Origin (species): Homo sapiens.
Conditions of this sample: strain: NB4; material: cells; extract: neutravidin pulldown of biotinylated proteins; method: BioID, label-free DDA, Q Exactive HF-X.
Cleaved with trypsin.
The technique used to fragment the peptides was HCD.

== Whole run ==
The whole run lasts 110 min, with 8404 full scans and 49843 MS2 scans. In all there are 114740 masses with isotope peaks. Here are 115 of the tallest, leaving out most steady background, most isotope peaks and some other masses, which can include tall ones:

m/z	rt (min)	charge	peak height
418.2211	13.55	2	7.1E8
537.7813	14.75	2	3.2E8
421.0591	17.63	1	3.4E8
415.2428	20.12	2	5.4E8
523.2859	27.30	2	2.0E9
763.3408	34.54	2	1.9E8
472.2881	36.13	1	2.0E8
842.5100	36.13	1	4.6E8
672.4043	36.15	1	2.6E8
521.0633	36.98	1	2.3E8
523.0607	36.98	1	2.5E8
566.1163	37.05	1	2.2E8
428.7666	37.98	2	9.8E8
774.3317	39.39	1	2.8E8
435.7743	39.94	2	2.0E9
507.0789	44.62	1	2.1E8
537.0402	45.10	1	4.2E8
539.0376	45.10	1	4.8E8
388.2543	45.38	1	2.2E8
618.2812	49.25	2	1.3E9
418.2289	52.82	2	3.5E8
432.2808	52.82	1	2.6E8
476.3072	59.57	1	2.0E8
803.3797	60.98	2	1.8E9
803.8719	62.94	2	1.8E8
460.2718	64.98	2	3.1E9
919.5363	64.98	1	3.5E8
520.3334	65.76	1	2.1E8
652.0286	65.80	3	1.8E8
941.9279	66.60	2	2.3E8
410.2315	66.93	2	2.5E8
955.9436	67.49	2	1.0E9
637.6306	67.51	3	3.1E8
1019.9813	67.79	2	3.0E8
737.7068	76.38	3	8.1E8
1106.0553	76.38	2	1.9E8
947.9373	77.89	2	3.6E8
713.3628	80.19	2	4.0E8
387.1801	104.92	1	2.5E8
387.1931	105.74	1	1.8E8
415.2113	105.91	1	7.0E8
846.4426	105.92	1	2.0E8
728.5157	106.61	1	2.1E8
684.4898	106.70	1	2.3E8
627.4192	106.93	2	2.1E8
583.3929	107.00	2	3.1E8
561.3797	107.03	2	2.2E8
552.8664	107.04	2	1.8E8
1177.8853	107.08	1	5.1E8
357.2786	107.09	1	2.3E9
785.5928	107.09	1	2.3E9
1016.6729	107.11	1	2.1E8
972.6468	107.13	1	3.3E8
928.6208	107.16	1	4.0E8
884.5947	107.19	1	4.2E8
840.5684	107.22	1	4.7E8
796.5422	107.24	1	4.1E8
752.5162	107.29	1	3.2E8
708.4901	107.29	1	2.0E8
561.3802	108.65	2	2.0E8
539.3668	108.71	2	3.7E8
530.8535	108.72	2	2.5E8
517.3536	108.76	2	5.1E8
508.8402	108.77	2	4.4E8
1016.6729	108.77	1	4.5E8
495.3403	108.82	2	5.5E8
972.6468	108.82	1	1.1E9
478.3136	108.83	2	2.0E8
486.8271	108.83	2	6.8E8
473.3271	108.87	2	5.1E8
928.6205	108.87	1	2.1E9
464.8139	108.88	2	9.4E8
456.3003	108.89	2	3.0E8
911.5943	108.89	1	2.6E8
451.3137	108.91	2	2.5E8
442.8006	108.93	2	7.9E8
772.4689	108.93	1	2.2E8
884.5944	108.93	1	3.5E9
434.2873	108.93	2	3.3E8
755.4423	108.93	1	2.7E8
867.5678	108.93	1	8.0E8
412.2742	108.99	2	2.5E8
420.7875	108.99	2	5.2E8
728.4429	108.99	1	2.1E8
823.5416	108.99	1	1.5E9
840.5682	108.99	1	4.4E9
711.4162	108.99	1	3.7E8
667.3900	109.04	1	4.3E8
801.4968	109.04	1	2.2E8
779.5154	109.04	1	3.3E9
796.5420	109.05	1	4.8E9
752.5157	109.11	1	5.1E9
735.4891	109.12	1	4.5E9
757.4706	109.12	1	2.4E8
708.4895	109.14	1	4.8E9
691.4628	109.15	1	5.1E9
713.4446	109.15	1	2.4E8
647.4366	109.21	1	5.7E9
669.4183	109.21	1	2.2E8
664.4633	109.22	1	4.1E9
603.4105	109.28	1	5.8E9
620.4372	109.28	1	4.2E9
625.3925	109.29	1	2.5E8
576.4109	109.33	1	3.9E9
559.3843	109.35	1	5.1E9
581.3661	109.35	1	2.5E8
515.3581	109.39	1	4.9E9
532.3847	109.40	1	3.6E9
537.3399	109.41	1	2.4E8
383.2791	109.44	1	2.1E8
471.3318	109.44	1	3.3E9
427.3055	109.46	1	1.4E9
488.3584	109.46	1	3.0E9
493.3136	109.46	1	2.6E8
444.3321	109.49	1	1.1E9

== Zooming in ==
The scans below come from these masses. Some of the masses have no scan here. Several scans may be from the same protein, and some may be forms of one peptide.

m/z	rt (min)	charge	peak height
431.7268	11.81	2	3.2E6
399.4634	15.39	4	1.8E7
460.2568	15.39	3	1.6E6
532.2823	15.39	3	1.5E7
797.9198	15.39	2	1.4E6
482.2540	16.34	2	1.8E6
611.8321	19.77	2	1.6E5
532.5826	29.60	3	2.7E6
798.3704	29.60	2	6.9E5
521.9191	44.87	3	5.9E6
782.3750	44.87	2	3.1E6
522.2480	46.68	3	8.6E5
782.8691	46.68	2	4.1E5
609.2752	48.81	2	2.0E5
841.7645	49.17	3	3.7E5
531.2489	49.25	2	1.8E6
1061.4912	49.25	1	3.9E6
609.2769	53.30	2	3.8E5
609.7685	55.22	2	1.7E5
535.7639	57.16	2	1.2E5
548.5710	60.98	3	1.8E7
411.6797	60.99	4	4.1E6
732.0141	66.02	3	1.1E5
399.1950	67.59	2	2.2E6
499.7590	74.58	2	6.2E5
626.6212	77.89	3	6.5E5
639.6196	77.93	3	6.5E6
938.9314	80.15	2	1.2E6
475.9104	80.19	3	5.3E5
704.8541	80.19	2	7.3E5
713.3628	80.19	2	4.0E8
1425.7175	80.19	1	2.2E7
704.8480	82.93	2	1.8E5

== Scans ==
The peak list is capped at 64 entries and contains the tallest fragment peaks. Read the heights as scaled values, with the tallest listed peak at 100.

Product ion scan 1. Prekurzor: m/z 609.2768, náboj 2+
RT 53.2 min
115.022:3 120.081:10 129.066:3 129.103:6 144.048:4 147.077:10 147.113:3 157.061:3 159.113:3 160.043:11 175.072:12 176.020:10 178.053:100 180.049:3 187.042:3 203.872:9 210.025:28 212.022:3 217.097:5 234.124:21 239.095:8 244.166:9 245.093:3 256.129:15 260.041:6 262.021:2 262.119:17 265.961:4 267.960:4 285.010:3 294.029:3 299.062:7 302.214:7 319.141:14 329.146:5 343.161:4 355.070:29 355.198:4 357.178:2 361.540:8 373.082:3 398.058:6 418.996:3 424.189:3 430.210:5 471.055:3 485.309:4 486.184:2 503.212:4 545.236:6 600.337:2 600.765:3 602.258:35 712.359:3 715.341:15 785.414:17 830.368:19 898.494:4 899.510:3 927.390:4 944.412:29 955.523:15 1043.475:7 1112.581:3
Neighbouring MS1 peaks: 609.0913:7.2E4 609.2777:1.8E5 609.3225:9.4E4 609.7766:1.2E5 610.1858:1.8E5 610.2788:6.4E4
Candidate peptides:
  SSVNDIGDD[-18.0106]WK (85%)
Source protein: Avidin (AVD, P02701, Gallus gallus), a common contaminant
Marked peaks: 129.103 = y1-H2O, 147.077 = a2, 147.113 = y1, 157.061 = b2-H2O, 175.072 = b2, 256.129 = b3-H2O, 329.146 = int. VND, 343.161 = int. NDI, 430.210 = y3, 486.184 = b5-NH3, 503.212 = b5, 545.236 = y4, 600.765 = prec-NH3 2+, 602.258 = y5, 715.341 = y6, 830.368 = y7, 927.390 = y8-NH3, 944.412 = y8, 1043.475 = y9

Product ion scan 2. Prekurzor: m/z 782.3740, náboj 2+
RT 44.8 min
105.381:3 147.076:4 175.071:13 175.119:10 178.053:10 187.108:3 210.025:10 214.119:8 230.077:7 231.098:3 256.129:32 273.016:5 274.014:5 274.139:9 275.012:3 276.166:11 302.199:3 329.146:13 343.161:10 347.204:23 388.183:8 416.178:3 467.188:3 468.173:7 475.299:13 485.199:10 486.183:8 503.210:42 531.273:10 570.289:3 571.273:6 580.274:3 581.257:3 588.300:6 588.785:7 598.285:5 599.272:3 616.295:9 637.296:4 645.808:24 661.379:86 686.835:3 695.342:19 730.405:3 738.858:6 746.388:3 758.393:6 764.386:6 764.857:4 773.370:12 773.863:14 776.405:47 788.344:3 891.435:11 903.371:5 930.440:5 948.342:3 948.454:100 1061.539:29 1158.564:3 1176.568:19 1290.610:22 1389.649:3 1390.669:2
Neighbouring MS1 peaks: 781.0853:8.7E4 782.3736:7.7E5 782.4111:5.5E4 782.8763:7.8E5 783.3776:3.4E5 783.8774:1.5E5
Compared with scan 1, the neutral mass is about 346.19 Da heavier. The peaks in common include scan 1's b2 and b5. Moved by the same mass: scan 1's y3 to 776.405 (y6 here), y4 to 891.435 (y7 here), y5 to 948.454 (y8 here), y6 to 1061.539 (y9 here), y7 to 1176.568 (y10 here).
Candidate peptides:
  SSVNDIGDDWKATR (99%)
Source protein: Avidin (AVD, P02701, Gallus gallus), a common contaminant
Marked peaks: 147.076 = a2, 175.071 = b2, 175.119 = y1, 187.108 = int. SV, 214.119 = int. VN, 230.077 = int. ND, 256.129 = b3-H2O, 274.139 = b3, 276.166 = y2, 329.146 = int. VND, 343.161 = int. NDI, 347.204 = y3, 388.183 = b4, 416.178 = int. SVND, 475.299 = y4, 485.199 = b5-H2O, 486.183 = b5-NH3, 503.210 = b5, 531.273 = y9 2+, 580.274 = y10-NH3 2+, 588.300 = a6, 588.785 = y10 2+, 598.285 = b6-H2O, 599.272 = b6-NH3, 616.295 = b6, 637.296 = y11-NH3 2+, 645.808 = y11 2+, 661.379 = y5, 686.835 = y12-NH3 2+, 695.342 = y12 2+, 738.858 = y13 2+, 758.393 = y6-H2O, 773.370 = prec-H2O 2+, 773.863 = prec-NH3 2+, 776.405 = y6, 788.344 = b8, 891.435 = y7, 903.371 = b9, 930.440 = y8-H2O, 948.454 = y8, 1061.539 = y9, 1158.564 = y10-H2O, 1176.568 = y10, 1290.610 = y11

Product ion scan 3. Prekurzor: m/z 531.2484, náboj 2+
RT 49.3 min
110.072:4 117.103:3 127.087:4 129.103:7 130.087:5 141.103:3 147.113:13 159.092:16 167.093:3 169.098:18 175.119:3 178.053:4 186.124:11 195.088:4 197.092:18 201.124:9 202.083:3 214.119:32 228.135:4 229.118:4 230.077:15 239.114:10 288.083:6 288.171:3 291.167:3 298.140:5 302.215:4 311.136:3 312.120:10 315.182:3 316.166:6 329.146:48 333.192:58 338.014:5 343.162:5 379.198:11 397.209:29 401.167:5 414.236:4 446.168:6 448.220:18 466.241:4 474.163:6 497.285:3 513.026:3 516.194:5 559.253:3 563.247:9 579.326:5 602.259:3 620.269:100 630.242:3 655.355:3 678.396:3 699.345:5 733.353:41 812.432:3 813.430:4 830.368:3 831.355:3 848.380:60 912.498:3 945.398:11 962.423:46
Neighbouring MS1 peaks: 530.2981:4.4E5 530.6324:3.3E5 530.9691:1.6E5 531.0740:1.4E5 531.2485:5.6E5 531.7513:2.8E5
Candidate peptides:
  VNDIGDDWK (99%)
Source protein: Avidin (AVD, P02701, Gallus gallus), a common contaminant
Marked peaks: 129.103 = y1-H2O, 130.087 = y1-NH3, 147.113 = y1, 159.092 = imm(W), 186.124 = a2, 197.092 = b2-NH3, 201.124 = int. DI-CO, 202.083 = int. ND-CO, 214.119 = b2, 229.118 = int. DI, 230.077 = int. ND, 288.083 = int. GDD, 311.136 = b3-H2O, 312.120 = b3-NH3, 315.182 = y2-H2O, 316.166 = y2-NH3, 329.146 = b3, 333.192 = y2, 343.162 = int. NDI, 401.167 = int. DIGD, 448.220 = y3, 474.163 = int. GDDW, 563.247 = y4, 602.259 = y5-H2O, 620.269 = y5, 733.353 = y6, 830.368 = y7-H2O, 831.355 = y7-NH3, 848.380 = y7, 945.398 = y8-NH3, 962.423 = y8

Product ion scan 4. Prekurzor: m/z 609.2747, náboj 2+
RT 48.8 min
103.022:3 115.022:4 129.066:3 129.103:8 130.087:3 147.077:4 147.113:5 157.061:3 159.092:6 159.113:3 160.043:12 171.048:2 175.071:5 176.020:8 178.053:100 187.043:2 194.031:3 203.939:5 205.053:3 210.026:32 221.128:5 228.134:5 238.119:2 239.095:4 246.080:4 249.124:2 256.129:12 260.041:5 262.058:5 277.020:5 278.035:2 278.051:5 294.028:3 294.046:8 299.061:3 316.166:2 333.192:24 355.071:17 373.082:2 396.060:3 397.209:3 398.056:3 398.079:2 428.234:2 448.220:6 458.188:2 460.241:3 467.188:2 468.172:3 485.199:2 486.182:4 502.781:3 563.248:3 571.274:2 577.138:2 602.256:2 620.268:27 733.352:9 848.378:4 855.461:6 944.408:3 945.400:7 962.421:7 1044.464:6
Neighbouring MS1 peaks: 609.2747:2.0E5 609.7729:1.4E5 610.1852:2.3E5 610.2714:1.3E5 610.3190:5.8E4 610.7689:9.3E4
Candidate peptides:
  S[-18.0106]SVNDIGDDWK (40%)
  SS[-18.0106]VNDIGDDWK (40%)
Source protein: Avidin (AVD, P02701, Gallus gallus), a common contaminant, if the peptide is right
Marked peaks (best match): 129.066 = a2, 129.103 = y1-H2O, 130.087 = y1-NH3, 147.113 = y1, 157.061 = b2, 159.092 = imm(W), 228.134 = a3, 238.119 = b3-H2O, 256.129 = b3, 316.166 = y2-NH3, 333.192 = y2, 448.220 = y3, 467.188 = b5-H2O, 468.172 = b5-NH3, 485.199 = b5, 563.248 = y4, 602.256 = y5-H2O, 620.268 = y5, 733.352 = y6, 848.378 = y7, 944.408 = y8-H2O, 945.400 = y8-NH3, 962.421 = y8, 1044.464 = y9-NH3

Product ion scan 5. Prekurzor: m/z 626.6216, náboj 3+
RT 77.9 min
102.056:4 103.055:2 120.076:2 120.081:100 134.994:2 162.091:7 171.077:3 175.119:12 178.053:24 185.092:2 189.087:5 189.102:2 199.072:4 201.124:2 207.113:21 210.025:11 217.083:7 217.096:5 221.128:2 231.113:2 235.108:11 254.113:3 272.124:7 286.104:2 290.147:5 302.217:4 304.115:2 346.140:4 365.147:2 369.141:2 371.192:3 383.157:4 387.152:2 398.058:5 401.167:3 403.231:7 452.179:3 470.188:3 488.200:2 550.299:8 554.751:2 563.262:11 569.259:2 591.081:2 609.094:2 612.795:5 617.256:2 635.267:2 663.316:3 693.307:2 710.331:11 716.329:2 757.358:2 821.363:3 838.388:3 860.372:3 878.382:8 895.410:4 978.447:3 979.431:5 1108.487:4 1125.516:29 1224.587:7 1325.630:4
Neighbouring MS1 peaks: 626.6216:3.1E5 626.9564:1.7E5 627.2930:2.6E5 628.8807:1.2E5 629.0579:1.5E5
Candidate peptides: unassigned

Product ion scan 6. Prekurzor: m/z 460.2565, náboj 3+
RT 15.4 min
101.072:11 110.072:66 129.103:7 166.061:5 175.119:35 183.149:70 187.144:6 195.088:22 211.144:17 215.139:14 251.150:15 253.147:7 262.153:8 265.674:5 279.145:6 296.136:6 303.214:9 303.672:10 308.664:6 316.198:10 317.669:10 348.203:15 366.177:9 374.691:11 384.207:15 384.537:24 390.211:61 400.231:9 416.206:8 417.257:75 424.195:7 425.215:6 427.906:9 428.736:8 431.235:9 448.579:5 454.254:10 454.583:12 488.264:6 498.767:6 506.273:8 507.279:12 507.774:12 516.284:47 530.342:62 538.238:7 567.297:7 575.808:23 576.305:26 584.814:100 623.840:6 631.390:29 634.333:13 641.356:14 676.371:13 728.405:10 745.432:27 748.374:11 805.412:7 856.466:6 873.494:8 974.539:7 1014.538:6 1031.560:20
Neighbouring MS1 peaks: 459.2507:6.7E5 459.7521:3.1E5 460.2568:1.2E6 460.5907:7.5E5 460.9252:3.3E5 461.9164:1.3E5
Candidate peptides:
  PLHGTQNTINKR (99%)
Source protein: Avidin (AVD, P02701, Gallus gallus), a common contaminant
Marked peaks: 101.072 = imm(Q), 110.072 = imm(H), 175.119 = y1, 183.149 = a2, 187.144 = int. TI-CO, 195.088 = int. HG, 211.144 = b2, 215.139 = int. TI, 251.150 = int. LH, 265.674 = y4 2+, 296.136 = int. HGT, 303.214 = y2, 308.664 = b6-H2O 2+, 316.198 = y5 2+, 317.669 = b6 2+, 348.203 = b3, 366.177 = b7-NH3 2+, 374.691 = b7 2+, 390.211 = y10 3+, 400.231 = y3-NH3, 416.206 = b8-H2O 2+, 417.257 = y3, 424.195 = int. HGTQ, 425.215 = b8 2+, 427.906 = y11 3+, 428.736 = y7-NH3 2+, 454.254 = prec-H2O 3+, 454.583 = prec-NH3 3+, 488.264 = b5-H2O, 506.273 = b5, 507.279 = y9-H2O 2+, 507.774 = y9-NH3 2+, 516.284 = y9 2+, 530.342 = y4, 575.808 = y10-H2O 2+, 576.305 = y10-NH3 2+, 584.814 = y10 2+, 631.390 = y5, 634.333 = b6, 641.356 = y11 2+, 728.405 = y6-NH3, 745.432 = y6, 748.374 = b7, 856.466 = y7-NH3, 873.494 = y7, 974.539 = y8, 1014.538 = y9-NH3, 1031.560 = y9

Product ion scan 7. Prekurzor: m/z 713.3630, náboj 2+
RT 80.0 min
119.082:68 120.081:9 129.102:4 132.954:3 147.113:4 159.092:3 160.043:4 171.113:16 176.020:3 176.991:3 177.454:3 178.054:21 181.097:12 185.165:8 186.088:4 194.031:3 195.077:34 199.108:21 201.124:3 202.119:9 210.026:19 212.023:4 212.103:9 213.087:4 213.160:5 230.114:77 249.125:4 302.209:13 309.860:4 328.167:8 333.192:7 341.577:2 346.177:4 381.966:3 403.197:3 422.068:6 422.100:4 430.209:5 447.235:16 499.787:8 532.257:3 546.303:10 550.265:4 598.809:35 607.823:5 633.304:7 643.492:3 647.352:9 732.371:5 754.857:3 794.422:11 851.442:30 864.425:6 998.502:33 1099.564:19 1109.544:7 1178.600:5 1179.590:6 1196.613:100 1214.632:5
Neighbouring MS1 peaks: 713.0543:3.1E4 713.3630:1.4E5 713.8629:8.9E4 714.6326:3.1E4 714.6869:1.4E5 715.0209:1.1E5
Candidate peptides:
  TQPTFGFTVNWK (99%)
Source protein: Avidin (AVD, P02701, Gallus gallus), a common contaminant
Marked peaks: 120.081 = imm(F), 129.102 = y1-H2O, 147.113 = y1, 159.092 = imm(W), 171.113 = int. PT-CO, 181.097 = int. PT-H2O, 199.108 = int. PT, 201.124 = int. TV, 202.119 = a2, 212.103 = b2-H2O, 213.087 = b2-NH3, 230.114 = b2, 249.125 = int. TF, 328.167 = int. PTF-H2O, 333.192 = y2, 346.177 = int. PTF, 403.197 = int. PTFG, 430.209 = y3-NH3, 447.235 = y3, 546.303 = y4, 550.265 = int. PTFGF, 598.809 = y10 2+, 647.352 = y5, 794.422 = y6, 851.442 = y7, 998.502 = y8, 1099.564 = y9, 1178.600 = y10-H2O, 1179.590 = y10-NH3, 1196.613 = y10

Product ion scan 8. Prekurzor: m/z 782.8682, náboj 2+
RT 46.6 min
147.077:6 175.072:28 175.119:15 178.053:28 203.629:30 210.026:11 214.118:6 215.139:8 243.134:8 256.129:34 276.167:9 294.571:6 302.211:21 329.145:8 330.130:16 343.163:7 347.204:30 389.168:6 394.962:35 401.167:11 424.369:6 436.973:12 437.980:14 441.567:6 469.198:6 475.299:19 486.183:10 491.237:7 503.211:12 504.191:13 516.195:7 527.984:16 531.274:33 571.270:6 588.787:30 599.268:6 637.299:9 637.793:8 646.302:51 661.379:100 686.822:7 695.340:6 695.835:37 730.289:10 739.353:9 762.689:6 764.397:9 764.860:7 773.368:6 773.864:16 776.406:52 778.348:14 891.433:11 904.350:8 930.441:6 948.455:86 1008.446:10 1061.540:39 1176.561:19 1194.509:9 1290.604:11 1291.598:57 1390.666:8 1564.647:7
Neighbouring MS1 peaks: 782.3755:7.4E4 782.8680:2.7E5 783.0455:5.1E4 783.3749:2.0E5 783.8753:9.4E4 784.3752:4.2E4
Relative to scan 2, this peptide measures about 0.99 Da heavier. Shared peaks include that scan's y5, y6, y7, y8, y9, y9 2+, y10 and y10 2+. Shifted by that mass, divided by the ion's charge: that scan's b4 to 389.168, b5 to 504.191, b9 to 904.350, y11 to 1291.598, y11 2+ to 646.302.
Candidate peptides:
  SSVN[+0.9840]DIGDDWKATR (99%)
Source protein: Avidin (AVD, P02701, Gallus gallus), a common contaminant
Marked peaks: 147.077 = a2, 175.072 = b2, 175.119 = y1, 256.129 = b3-H2O, 276.167 = y2, 330.130 = int. VN[+0.9840]D, 347.204 = y3, 389.168 = b4, 401.167 = int. N[+0.9840]DIG, 475.299 = y4, 486.183 = b5-H2O, 504.191 = b5, 531.274 = y9 2+, 588.787 = y10 2+, 599.268 = b6-H2O, 637.299 = y11-H2O 2+, 637.793 = y11-NH3 2+, 646.302 = y11 2+, 661.379 = y5, 695.835 = y12 2+, 739.353 = y13 2+, 773.864 = prec-H2O 2+, 776.406 = y6, 891.433 = y7, 904.350 = b9, 930.441 = y8-H2O, 948.455 = y8, 1061.540 = y9, 1176.561 = y10, 1291.598 = y11, 1390.666 = y12

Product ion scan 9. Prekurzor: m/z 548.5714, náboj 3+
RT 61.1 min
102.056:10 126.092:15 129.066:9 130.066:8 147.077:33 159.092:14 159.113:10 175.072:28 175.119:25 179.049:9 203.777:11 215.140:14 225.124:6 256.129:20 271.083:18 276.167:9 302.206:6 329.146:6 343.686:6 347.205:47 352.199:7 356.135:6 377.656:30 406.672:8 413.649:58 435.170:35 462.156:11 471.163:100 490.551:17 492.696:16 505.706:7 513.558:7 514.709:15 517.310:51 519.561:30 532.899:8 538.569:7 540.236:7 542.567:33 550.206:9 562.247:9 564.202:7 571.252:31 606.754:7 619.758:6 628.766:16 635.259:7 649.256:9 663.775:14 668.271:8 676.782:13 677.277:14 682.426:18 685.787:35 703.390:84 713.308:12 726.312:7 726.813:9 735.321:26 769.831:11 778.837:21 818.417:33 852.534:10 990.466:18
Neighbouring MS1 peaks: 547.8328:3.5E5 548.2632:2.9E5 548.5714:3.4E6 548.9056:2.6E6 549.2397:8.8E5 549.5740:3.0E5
Candidate peptides: none found

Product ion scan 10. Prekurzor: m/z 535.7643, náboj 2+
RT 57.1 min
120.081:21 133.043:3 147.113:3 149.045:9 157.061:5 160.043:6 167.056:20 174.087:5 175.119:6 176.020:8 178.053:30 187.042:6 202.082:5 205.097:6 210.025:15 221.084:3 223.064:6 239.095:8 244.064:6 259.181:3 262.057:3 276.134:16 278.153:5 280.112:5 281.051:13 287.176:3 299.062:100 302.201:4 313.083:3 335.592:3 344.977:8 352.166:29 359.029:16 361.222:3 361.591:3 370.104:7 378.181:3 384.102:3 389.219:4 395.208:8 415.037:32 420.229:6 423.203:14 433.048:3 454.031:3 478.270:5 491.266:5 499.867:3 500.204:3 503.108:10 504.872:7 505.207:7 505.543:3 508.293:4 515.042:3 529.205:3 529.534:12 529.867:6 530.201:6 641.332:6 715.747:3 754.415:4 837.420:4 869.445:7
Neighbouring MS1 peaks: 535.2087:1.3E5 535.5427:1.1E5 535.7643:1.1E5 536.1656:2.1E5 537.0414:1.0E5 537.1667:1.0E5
Candidate peptides:
  NSDLYSIMK (90%)
Source protein: Aryl hydrocarbon receptor (AHR, P35869)
Marked peaks: 147.113 = y1, 174.087 = a2, 202.082 = b2, 278.153 = y2, 478.270 = y4, 641.332 = y5, 754.415 = y6, 869.445 = y7

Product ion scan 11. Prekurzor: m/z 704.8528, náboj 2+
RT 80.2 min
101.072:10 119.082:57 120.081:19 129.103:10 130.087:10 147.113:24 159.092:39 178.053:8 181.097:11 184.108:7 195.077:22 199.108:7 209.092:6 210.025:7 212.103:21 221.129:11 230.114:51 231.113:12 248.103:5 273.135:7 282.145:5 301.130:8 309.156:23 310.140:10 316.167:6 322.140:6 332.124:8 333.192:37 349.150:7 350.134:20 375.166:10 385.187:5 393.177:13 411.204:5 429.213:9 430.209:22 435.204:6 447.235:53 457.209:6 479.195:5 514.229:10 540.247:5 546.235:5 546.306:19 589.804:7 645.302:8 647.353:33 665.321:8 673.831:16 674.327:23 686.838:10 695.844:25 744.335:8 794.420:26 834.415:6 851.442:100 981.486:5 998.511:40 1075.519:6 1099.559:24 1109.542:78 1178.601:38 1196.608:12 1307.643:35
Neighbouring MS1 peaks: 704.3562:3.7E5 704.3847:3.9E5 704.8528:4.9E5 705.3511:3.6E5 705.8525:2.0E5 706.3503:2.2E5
Compared with scan 7, the neutral mass is about 17.02 Da lighter. Shared peaks include scan 7's y3, y4, y5, y6, y7, y8, y9 and y10.
Candidate peptides:
  TQ[-17.0265]PTFGFTVNWK (65%)
Source protein: Avidin (AVD, P02701, Gallus gallus), a common contaminant, if the peptide is right
Marked peaks: 120.081 = imm(F), 129.103 = y1-H2O, 130.087 = y1-NH3, 147.113 = y1, 159.092 = imm(W), 181.097 = int. Q[-17.0265]P-CO, 195.077 = b2-H2O, 199.108 = int. PT, 209.092 = int. Q[-17.0265]P, 273.135 = int. NW-CO, 282.145 = a3, 301.130 = int. NW, 310.140 = b3, 316.167 = y2-NH3, 333.192 = y2, 393.177 = b4-H2O, 430.209 = y3-NH3, 447.235 = y3, 457.209 = int. Q[-17.0265]PTF, 540.247 = b5-H2O, 546.306 = y4, 589.804 = y10-H2O 2+, 647.353 = y5, 695.844 = prec-H2O 2+, 744.335 = b7-H2O, 794.420 = y6, 834.415 = y7-NH3, 851.442 = y7, 981.486 = y8-NH3, 998.511 = y8, 1099.559 = y9, 1178.601 = y10-H2O, 1196.608 = y10, 1307.643 = y11

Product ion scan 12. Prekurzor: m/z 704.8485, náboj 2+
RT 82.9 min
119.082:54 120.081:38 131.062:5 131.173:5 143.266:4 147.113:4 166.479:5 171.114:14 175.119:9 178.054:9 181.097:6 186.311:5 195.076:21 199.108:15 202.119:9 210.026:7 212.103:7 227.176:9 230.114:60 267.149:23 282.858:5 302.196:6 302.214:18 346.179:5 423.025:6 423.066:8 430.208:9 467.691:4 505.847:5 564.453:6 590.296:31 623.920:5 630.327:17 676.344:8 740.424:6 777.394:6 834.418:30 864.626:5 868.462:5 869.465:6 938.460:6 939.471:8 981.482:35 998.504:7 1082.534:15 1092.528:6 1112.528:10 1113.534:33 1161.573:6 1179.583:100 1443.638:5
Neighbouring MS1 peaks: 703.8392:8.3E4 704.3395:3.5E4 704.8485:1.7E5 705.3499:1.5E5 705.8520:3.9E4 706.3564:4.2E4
Compared with scan 7, the neutral mass is about 17.03 Da lighter. Recurring here: that scan's b2 and y1. Moved by the same mass: that scan's y3 to 430.208, y5 to 630.327, y6 to 777.394, y7 to 834.418, y8 to 981.482.
Candidate peptides:
  TQPTFGFTVN[-17.0265]WK (70%)
Source protein: Avidin (AVD, P02701, Gallus gallus), a common contaminant, if the peptide is right
Marked peaks: 120.081 = imm(F), 147.113 = y1, 171.114 = int. PT-CO, 181.097 = int. PT-H2O, 199.108 = int. PT, 202.119 = a2, 212.103 = b2-H2O, 230.114 = b2, 346.179 = int. PTF, 430.208 = y3, 590.296 = y10 2+, 630.327 = y5, 777.394 = y6, 834.418 = y7, 981.482 = y8, 1082.534 = y9, 1161.573 = y10-H2O, 1179.583 = y10

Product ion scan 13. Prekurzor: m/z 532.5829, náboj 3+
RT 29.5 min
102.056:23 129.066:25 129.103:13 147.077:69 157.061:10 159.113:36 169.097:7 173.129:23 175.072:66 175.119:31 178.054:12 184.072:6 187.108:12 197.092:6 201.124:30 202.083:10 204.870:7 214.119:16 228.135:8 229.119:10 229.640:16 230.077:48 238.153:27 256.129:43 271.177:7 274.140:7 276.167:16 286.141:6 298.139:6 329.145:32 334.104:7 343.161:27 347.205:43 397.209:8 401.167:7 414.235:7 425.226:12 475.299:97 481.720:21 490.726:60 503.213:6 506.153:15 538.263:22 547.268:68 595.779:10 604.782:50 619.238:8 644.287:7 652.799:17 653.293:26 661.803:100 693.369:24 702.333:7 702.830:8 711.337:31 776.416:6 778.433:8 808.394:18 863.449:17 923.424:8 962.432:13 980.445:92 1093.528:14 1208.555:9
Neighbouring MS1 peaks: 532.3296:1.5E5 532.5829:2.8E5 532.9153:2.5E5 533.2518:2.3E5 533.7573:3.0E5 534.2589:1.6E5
Relative to scan 2, this peptide measures about 31.99 Da heavier. Recurring here: that scan's b2, b3, b5, y1, y2, y3 and y4. Shifted by that mass: that scan's y5 to 693.369, y6 to 808.394, y7 to 923.424, y8 to 980.445, y9 to 1093.528.
Candidate peptides:
  SSVNDIGDDW[+31.9898]KATR (90%)
Source protein: Avidin (AVD, P02701, Gallus gallus), a common contaminant
Marked peaks: 147.077 = a2, 157.061 = b2-H2O, 159.113 = int. SV-CO, 169.097 = int. SV-H2O, 175.072 = b2, 175.119 = y1, 187.108 = int. SV, 201.124 = int. DI-CO, 202.083 = int. ND-CO, 214.119 = int. VN, 229.119 = int. DI, 229.640 = y4-NH3 2+, 230.077 = int. ND, 238.153 = y4 2+, 256.129 = b3-H2O, 274.140 = b3, 276.167 = y2, 286.141 = int. DIG, 329.145 = int. VND, 334.104 = int. DW[+31.9898], 343.161 = int. NDI, 347.205 = y3, 401.167 = int. DIGD, 475.299 = y4, 481.720 = y8-H2O 2+, 490.726 = y8 2+, 503.213 = b5, 506.153 = int. GDDW[+31.9898], 538.263 = y9-H2O 2+, 547.268 = y9 2+, 595.779 = y10-H2O 2+, 604.782 = y10 2+, 652.799 = y11-H2O 2+, 653.293 = y11-NH3 2+, 661.803 = y11 2+, 693.369 = y5, 702.333 = y12-H2O 2+, 702.830 = y12-NH3 2+, 711.337 = y12 2+, 808.394 = y6, 923.424 = y7, 962.432 = y8-H2O, 980.445 = y8, 1093.528 = y9, 1208.555 = y10

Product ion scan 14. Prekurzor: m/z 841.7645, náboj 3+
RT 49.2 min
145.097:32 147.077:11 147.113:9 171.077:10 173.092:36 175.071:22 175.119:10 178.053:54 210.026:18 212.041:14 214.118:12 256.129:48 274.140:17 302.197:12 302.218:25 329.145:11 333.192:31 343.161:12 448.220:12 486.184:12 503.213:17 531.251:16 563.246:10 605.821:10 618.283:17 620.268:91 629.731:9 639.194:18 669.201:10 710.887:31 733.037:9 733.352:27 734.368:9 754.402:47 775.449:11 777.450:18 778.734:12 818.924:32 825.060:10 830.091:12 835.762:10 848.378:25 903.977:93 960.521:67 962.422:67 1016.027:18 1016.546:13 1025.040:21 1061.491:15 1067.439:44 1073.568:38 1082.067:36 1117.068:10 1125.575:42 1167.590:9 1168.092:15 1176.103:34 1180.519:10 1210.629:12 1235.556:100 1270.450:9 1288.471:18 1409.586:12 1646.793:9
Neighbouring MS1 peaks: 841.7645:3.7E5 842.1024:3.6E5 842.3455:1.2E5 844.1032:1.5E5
Candidate peptides:
  EVLKTM[+15.9949]WLLRSSVNDIGDDWK via the M+2 peak (95%)
Source protein: Avidin (AVD, P02701, Gallus gallus), a common contaminant
Marked peaks: 147.113 = y1, 256.129 = int. SSV-H2O, 274.140 = int. SSV, 329.145 = int. VND, 333.192 = y2, 343.161 = int. NDI, 448.220 = y3, 531.251 = y9 2+, 563.246 = y4, 618.283 = y11 2+, 620.268 = y5, 733.352 = y6, 848.378 = y7, 962.422 = y8, 1061.491 = y9, 1235.556 = y11

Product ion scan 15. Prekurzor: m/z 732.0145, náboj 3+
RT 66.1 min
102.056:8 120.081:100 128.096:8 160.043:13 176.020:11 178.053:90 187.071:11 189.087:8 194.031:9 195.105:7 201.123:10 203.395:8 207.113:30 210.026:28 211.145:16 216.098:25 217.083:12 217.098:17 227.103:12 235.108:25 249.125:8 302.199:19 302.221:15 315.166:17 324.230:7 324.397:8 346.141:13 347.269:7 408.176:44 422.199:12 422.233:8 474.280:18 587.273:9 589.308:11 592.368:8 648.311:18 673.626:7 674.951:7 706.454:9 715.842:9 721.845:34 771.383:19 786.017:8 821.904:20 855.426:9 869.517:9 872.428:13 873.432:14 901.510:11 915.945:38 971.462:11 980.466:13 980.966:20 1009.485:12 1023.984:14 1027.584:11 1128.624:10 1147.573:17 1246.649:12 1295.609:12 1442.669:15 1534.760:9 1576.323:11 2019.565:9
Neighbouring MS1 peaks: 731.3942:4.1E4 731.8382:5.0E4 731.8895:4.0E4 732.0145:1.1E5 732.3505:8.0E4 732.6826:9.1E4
Candidate peptides:
  FSESTTVFTGQC[+57.0215]FIDRNGK (99%)
Source protein: Avidin (AVD, P02701, Gallus gallus), a common contaminant
Marked peaks: 102.056 = imm(E), 120.081 = imm(F), 189.087 = int. ST, 201.123 = int. TV, 207.113 = a2, 217.083 = int. SE, 217.098 = b2-H2O, 235.108 = b2, 249.125 = int. FT, 346.141 = b3-H2O, 474.280 = y4, 589.308 = y5, 648.311 = y11 2+, 721.845 = y12 2+, 771.383 = y13 2+, 821.904 = y14 2+, 872.428 = y15 2+, 915.945 = y16 2+, 971.462 = y17-H2O 2+, 980.466 = y17 2+, 980.966 = y17 2+ 13C, 1009.485 = y8, 1023.984 = y18 2+, 1295.609 = y11, 1442.669 = y12

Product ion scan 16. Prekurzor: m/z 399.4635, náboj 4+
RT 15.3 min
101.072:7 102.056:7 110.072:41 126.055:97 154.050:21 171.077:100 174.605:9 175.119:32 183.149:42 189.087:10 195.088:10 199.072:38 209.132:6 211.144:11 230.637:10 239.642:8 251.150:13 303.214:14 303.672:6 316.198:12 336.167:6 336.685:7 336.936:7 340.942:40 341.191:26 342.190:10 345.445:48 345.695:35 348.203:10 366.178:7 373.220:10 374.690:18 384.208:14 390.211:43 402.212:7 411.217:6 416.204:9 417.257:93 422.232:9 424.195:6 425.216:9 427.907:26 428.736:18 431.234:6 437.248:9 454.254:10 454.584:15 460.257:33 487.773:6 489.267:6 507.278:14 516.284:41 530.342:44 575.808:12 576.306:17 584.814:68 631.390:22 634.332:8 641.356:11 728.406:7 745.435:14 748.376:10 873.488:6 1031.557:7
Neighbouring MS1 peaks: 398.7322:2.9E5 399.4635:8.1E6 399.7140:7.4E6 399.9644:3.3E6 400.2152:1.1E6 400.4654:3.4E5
Compared with scan 6, this peptide measures about 216.08 Da heavier. The two peak together, so the shorter may have broken off the longer in the ion source. Shared peaks include that scan's y6, y7, y9, y9 2+, y10 2+, y10 3+, y11 2+ and y11 3+.
Candidate peptides:
  ESPLHGTQNTINKR (99%)
Source protein: Avidin (AVD, P02701, Gallus gallus), a common contaminant
Marked peaks: 101.072 = imm(Q), 102.056 = a1, 110.072 = imm(H), 175.119 = y1, 183.149 = int. PL-CO, 189.087 = a2, 195.088 = int. HG, 199.072 = b2-H2O, 209.132 = y3 2+, 211.144 = int. PL, 251.150 = int. LH, 303.214 = y2, 316.198 = y5 2+, 345.445 = y12 4+, 345.695 = y12 4+ 13C, 348.203 = int. PLH, 373.220 = y6 2+, 390.211 = y10 3+, 417.257 = y3, 424.195 = int. HGTQ, 427.907 = y11 3+, 428.736 = y7-NH3 2+, 437.248 = y7 2+, 460.257 = y12 3+, 487.773 = y8 2+, 489.267 = y13 3+, 507.278 = y9-H2O 2+, 516.284 = y9 2+, 530.342 = y4, 575.808 = y10-H2O 2+, 576.306 = y10-NH3 2+, 584.814 = y10 2+, 631.390 = y5, 634.332 = int. PLHGTQ, 641.356 = y11 2+, 728.406 = y6-NH3, 745.435 = y6, 873.488 = y7, 1031.557 = y9

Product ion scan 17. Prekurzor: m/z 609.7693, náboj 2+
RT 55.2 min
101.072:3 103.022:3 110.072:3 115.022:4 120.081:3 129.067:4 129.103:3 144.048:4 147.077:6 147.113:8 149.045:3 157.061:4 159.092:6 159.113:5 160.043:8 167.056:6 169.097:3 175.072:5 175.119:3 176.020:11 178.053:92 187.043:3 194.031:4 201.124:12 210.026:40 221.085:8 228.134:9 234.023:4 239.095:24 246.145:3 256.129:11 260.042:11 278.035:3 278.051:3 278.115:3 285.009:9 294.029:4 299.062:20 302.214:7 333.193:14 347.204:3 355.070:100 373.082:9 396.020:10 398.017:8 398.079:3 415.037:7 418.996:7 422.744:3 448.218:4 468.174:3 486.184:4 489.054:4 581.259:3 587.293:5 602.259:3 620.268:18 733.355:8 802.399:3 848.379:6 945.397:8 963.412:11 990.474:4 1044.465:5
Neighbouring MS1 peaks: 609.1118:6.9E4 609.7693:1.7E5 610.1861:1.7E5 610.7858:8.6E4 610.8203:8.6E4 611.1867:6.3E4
Compared with scan 1, the neutral mass is about 0.99 Da heavier. The peaks in common include scan 1's b2 and y1. Moved by the same mass: scan 1's y8 to 945.397, y9 to 1044.465.
Candidate peptides:
  SSVN[-17.0265]DIGDDWK (75%)
Source protein: Avidin (AVD, P02701, Gallus gallus), a common contaminant, if the peptide is right
Marked peaks: 129.103 = y1-H2O, 147.077 = a2, 147.113 = y1, 157.061 = b2-H2O, 159.092 = imm(W), 175.072 = b2, 246.145 = a3, 256.129 = b3-H2O, 333.193 = y2, 448.218 = y3, 468.174 = b5-H2O, 486.184 = b5, 581.259 = b6-H2O, 602.259 = y5-H2O, 620.268 = y5, 733.355 = y6, 848.379 = y7, 945.397 = y8, 1044.465 = y9

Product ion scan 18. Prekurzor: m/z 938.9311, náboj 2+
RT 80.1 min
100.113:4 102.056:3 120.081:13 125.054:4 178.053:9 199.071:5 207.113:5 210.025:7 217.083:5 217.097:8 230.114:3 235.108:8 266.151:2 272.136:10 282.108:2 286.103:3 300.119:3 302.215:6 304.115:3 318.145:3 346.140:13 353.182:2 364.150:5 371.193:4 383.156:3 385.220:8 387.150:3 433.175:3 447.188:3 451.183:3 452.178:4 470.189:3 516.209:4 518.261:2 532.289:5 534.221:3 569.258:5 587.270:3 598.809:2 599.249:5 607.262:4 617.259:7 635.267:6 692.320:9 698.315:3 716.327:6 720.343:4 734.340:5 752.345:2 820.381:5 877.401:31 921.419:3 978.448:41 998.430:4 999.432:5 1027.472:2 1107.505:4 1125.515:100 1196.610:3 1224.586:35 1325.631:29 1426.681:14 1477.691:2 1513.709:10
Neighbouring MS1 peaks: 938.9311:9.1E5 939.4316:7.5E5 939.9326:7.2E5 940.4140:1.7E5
Compared with scan 15, this peptide measures about 317.17 Da lighter. Shared peaks include that scan's b2. Moved by the same mass: scan 15's y5 to 272.136 (y2 here), y8 to 692.320 (y5 here), y11 to 978.448 (y8 here), y12 to 1125.515 (y9 here).
Candidate peptides:
  FSESTTVFTGQC[+57.0215]FID[-18.0106]R (85%)
Source protein: Avidin (AVD, P02701, Gallus gallus), a common contaminant
Marked peaks: 102.056 = imm(E), 120.081 = imm(F), 199.071 = int. SE-H2O, 207.113 = a2, 217.083 = int. SE, 217.097 = b2-H2O, 235.108 = b2, 272.136 = y2, 286.103 = int. SES-H2O, 304.115 = int. SES, 346.140 = b3-H2O, 364.150 = b3, 385.220 = y3, 433.175 = b4-H2O, 451.183 = b4, 532.289 = y4, 534.221 = b5-H2O, 635.267 = b6-H2O, 692.320 = y5, 734.340 = b7-H2O, 752.345 = b7, 820.381 = y6, 877.401 = y7, 978.448 = y8, 1107.505 = y9-H2O, 1125.515 = y9, 1224.586 = y10, 1325.631 = y11, 1426.681 = y12, 1513.709 = y13

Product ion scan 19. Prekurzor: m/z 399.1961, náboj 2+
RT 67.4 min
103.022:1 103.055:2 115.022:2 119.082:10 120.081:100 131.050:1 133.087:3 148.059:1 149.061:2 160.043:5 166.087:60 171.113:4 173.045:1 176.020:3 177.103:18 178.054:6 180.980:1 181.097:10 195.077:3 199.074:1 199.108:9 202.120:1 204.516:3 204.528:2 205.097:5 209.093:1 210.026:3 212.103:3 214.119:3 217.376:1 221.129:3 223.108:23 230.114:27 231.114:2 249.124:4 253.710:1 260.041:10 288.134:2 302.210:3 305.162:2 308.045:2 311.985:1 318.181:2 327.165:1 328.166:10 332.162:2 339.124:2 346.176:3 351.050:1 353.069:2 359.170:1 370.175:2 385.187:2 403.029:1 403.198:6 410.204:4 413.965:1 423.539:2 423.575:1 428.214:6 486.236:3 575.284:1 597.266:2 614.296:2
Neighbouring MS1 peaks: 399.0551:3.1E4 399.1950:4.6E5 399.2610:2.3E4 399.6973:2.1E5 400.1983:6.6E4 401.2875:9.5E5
Compared with scan 7, the neutral mass is about 628.33 Da lighter. The peaks in common include scan 7's b2. Shifted by that mass: scan 7's y6 to 166.087 (y1 here), y7 to 223.108 (y2 here), y8 to 370.175 (y3 here).
Candidate peptides:
  TQPTFGF (95%)
Source protein: Avidin (AVD, P02701, Gallus gallus), a common contaminant
Marked peaks: 120.081 = imm(F), 166.087 = y1, 171.113 = int. PT-CO, 181.097 = int. PT-H2O, 199.108 = int. PT, 202.120 = a2, 205.097 = y2-H2O, 212.103 = b2-H2O, 221.129 = int. TF-CO, 223.108 = y2, 230.114 = b2, 231.114 = int. TF-H2O, 249.124 = int. TF, 327.165 = b3, 328.166 = int. PTF-H2O, 346.176 = int. PTF, 370.175 = y3, 403.198 = int. PTFG, 410.204 = b4-H2O, 428.214 = b4, 575.284 = b5, 614.296 = b6-H2O

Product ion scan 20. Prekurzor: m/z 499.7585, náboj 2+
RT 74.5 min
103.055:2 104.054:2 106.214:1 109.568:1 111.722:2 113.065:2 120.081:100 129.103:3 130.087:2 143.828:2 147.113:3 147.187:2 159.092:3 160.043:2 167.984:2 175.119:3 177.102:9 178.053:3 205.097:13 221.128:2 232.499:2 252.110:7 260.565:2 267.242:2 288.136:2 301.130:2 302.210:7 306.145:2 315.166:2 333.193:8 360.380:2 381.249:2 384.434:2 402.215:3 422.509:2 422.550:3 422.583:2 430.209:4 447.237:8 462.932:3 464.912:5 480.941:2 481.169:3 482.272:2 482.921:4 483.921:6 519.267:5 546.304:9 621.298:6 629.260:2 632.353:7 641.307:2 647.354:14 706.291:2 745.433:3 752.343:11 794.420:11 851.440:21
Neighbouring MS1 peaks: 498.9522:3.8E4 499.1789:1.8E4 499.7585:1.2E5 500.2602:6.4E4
Relative to scan 7, the neutral mass is about 427.21 Da lighter. The peaks in common include that scan's y1, y2, y3, y4, y5, y6 and y7.
Candidate peptides:
  FGFTVNWK (99%)
Source protein: Avidin (AVD, P02701, Gallus gallus), a common contaminant
Marked peaks: 120.081 = imm(F), 129.103 = y1-H2O, 130.087 = y1-NH3, 147.113 = y1, 159.092 = imm(W), 177.102 = a2, 205.097 = b2, 288.136 = int. GFT-H2O, 301.130 = int. NW, 306.145 = int. GFT, 315.166 = int. TVN, 333.193 = y2, 430.209 = y3-NH3, 447.237 = y3, 546.304 = y4, 647.354 = y5, 794.420 = y6, 851.440 = y7

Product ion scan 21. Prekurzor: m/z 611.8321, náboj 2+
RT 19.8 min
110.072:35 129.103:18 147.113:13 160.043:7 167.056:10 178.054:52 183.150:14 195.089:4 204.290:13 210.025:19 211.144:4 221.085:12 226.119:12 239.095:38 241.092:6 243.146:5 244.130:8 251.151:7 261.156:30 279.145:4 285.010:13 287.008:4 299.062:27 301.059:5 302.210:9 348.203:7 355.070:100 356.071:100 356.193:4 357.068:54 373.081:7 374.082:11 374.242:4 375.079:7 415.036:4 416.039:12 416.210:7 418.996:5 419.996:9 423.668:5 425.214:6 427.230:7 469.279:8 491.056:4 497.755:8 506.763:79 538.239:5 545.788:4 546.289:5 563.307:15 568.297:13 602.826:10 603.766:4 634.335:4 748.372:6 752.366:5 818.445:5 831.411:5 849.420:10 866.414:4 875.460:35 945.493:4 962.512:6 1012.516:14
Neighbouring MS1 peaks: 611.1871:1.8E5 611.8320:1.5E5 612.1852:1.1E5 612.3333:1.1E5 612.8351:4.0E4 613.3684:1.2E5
Compared with scan 6, the neutral mass is about 156.10 Da lighter. Recurring here: that scan's b2, b3, b6, b7 and b8 2+. Shifted by that mass: scan 6's y2 to 147.113 (y1 here), y3 to 261.156 (y2 here), y4 to 374.242 (y3 here), y8 to 818.445 (y7 here), y9 to 875.460 (y8 here).
Candidate peptides:
  PLHGTQNTINK (99%)
Source protein: Avidin (AVD, P02701, Gallus gallus), a common contaminant
Marked peaks: 110.072 = imm(H), 129.103 = y1-H2O, 147.113 = y1, 183.150 = a2, 211.144 = b2, 243.146 = y2-H2O, 244.130 = y2-NH3, 261.156 = y2, 348.203 = b3, 374.242 = y3, 416.210 = b8-H2O 2+, 425.214 = b8 2+, 497.755 = y9-H2O 2+, 506.763 = y9 2+, 563.307 = y10 2+, 602.826 = prec-H2O 2+, 634.335 = b6, 748.372 = b7, 818.445 = y7, 831.411 = b8-H2O, 849.420 = b8, 875.460 = y8, 945.493 = b9-NH3, 962.512 = b9, 1012.516 = y9

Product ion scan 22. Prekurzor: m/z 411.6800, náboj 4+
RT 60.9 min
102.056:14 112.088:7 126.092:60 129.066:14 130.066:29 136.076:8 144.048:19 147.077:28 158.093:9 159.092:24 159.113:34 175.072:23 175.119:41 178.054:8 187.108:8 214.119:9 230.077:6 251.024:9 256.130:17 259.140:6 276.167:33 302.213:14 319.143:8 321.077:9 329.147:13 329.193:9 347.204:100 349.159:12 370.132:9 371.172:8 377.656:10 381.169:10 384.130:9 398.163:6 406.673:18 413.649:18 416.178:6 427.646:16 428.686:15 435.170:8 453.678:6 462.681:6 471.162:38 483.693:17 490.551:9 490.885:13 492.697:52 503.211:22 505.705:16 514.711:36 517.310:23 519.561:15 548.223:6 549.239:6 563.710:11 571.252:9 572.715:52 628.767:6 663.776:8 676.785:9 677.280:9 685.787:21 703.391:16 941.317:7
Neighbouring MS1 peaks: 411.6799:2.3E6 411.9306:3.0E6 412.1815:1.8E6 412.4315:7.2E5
Candidate peptides: none found

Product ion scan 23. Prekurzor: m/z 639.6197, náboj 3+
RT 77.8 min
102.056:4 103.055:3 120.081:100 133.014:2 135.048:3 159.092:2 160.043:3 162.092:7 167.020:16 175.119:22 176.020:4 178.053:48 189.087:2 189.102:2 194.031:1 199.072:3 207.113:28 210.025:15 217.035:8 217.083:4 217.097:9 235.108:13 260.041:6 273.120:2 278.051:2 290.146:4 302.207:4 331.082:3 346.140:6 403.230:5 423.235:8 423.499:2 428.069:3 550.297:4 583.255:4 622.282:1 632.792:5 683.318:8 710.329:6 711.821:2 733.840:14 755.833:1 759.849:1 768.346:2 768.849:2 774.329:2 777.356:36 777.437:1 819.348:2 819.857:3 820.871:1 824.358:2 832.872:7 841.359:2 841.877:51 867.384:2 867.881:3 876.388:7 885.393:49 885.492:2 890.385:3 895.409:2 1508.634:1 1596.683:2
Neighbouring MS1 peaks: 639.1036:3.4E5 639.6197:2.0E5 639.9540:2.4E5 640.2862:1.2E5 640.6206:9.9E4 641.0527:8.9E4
Candidate peptides: none found

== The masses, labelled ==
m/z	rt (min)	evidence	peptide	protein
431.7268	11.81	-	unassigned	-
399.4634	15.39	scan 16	ESPLHGTQNTINKR	AVD of Gallus gallus, a contaminant
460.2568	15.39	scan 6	PLHGTQNTINKR	AVD of Gallus gallus, a contaminant
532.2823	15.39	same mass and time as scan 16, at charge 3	ESPLHGTQNTINKR	AVD of Gallus gallus, a contaminant
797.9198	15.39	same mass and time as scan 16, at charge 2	ESPLHGTQNTINKR	AVD of Gallus gallus, a contaminant
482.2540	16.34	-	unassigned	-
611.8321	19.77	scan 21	PLHGTQNTINK	AVD of Gallus gallus, a contaminant
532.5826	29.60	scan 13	SSVNDIGDDW[+31.9898]KATR	AVD of Gallus gallus, a contaminant
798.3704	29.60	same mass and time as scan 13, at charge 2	SSVNDIGDDW[+31.9898]KATR	AVD of Gallus gallus, a contaminant
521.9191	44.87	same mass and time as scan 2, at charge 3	SSVNDIGDDWKATR	AVD of Gallus gallus, a contaminant
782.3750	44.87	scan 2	SSVNDIGDDWKATR	AVD of Gallus gallus, a contaminant
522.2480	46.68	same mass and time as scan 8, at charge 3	SSVN[+0.9840]DIGDDWKATR	AVD of Gallus gallus, a contaminant
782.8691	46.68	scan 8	SSVN[+0.9840]DIGDDWKATR	AVD of Gallus gallus, a contaminant
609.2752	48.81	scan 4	S[-18.0106]SVNDIGDDWK (only a guess)	AVD of Gallus gallus, a contaminant, if the peptide is right
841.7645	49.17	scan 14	EVLKTM[+15.9949]WLLRSSVNDIGDDWK via the M+2 peak	AVD of Gallus gallus, a contaminant
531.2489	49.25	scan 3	VNDIGDDWK	AVD of Gallus gallus, a contaminant
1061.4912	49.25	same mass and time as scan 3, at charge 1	VNDIGDDWK	AVD of Gallus gallus, a contaminant
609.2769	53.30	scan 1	SSVNDIGDD[-18.0106]WK	AVD of Gallus gallus, a contaminant
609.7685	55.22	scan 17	SSVN[-17.0265]DIGDDWK (uncertain)	AVD of Gallus gallus, a contaminant, if the peptide is right
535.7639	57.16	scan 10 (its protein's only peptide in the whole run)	NSDLYSIMK	AHR (rests on one peptide)
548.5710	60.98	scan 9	unassigned	-
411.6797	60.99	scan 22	unassigned	-
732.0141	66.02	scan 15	FSESTTVFTGQC[+57.0215]FIDRNGK	AVD of Gallus gallus, a contaminant
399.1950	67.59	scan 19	TQPTFGF	AVD of Gallus gallus, a contaminant
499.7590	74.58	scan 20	FGFTVNWK	AVD of Gallus gallus, a contaminant
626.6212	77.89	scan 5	unassigned	-
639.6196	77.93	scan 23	unassigned	-
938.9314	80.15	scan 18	FSESTTVFTGQC[+57.0215]FID[-18.0106]R	AVD of Gallus gallus, a contaminant
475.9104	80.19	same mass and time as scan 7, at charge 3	TQPTFGFTVNWK	AVD of Gallus gallus, a contaminant
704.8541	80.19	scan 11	TQ[-17.0265]PTFGFTVNWK (uncertain)	AVD of Gallus gallus, a contaminant, if the peptide is right
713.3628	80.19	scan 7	TQPTFGFTVNWK	AVD of Gallus gallus, a contaminant
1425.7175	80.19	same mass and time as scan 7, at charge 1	TQPTFGFTVNWK	AVD of Gallus gallus, a contaminant
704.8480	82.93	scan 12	TQPTFGFTVN[-17.0265]WK (uncertain)	AVD of Gallus gallus, a contaminant, if the peptide is right

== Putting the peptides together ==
- Scans 1, 2, 3, 6, 7, 8, 13, 14, 15, 16, 18, 19, 20 and 21: 12 peptides of Avidin (AVD, P02701, Gallus gallus), a common contaminant. These scans cover residues 70-138 of its 152 residues. Scans 4, 11, 12 and 17 may belong here too.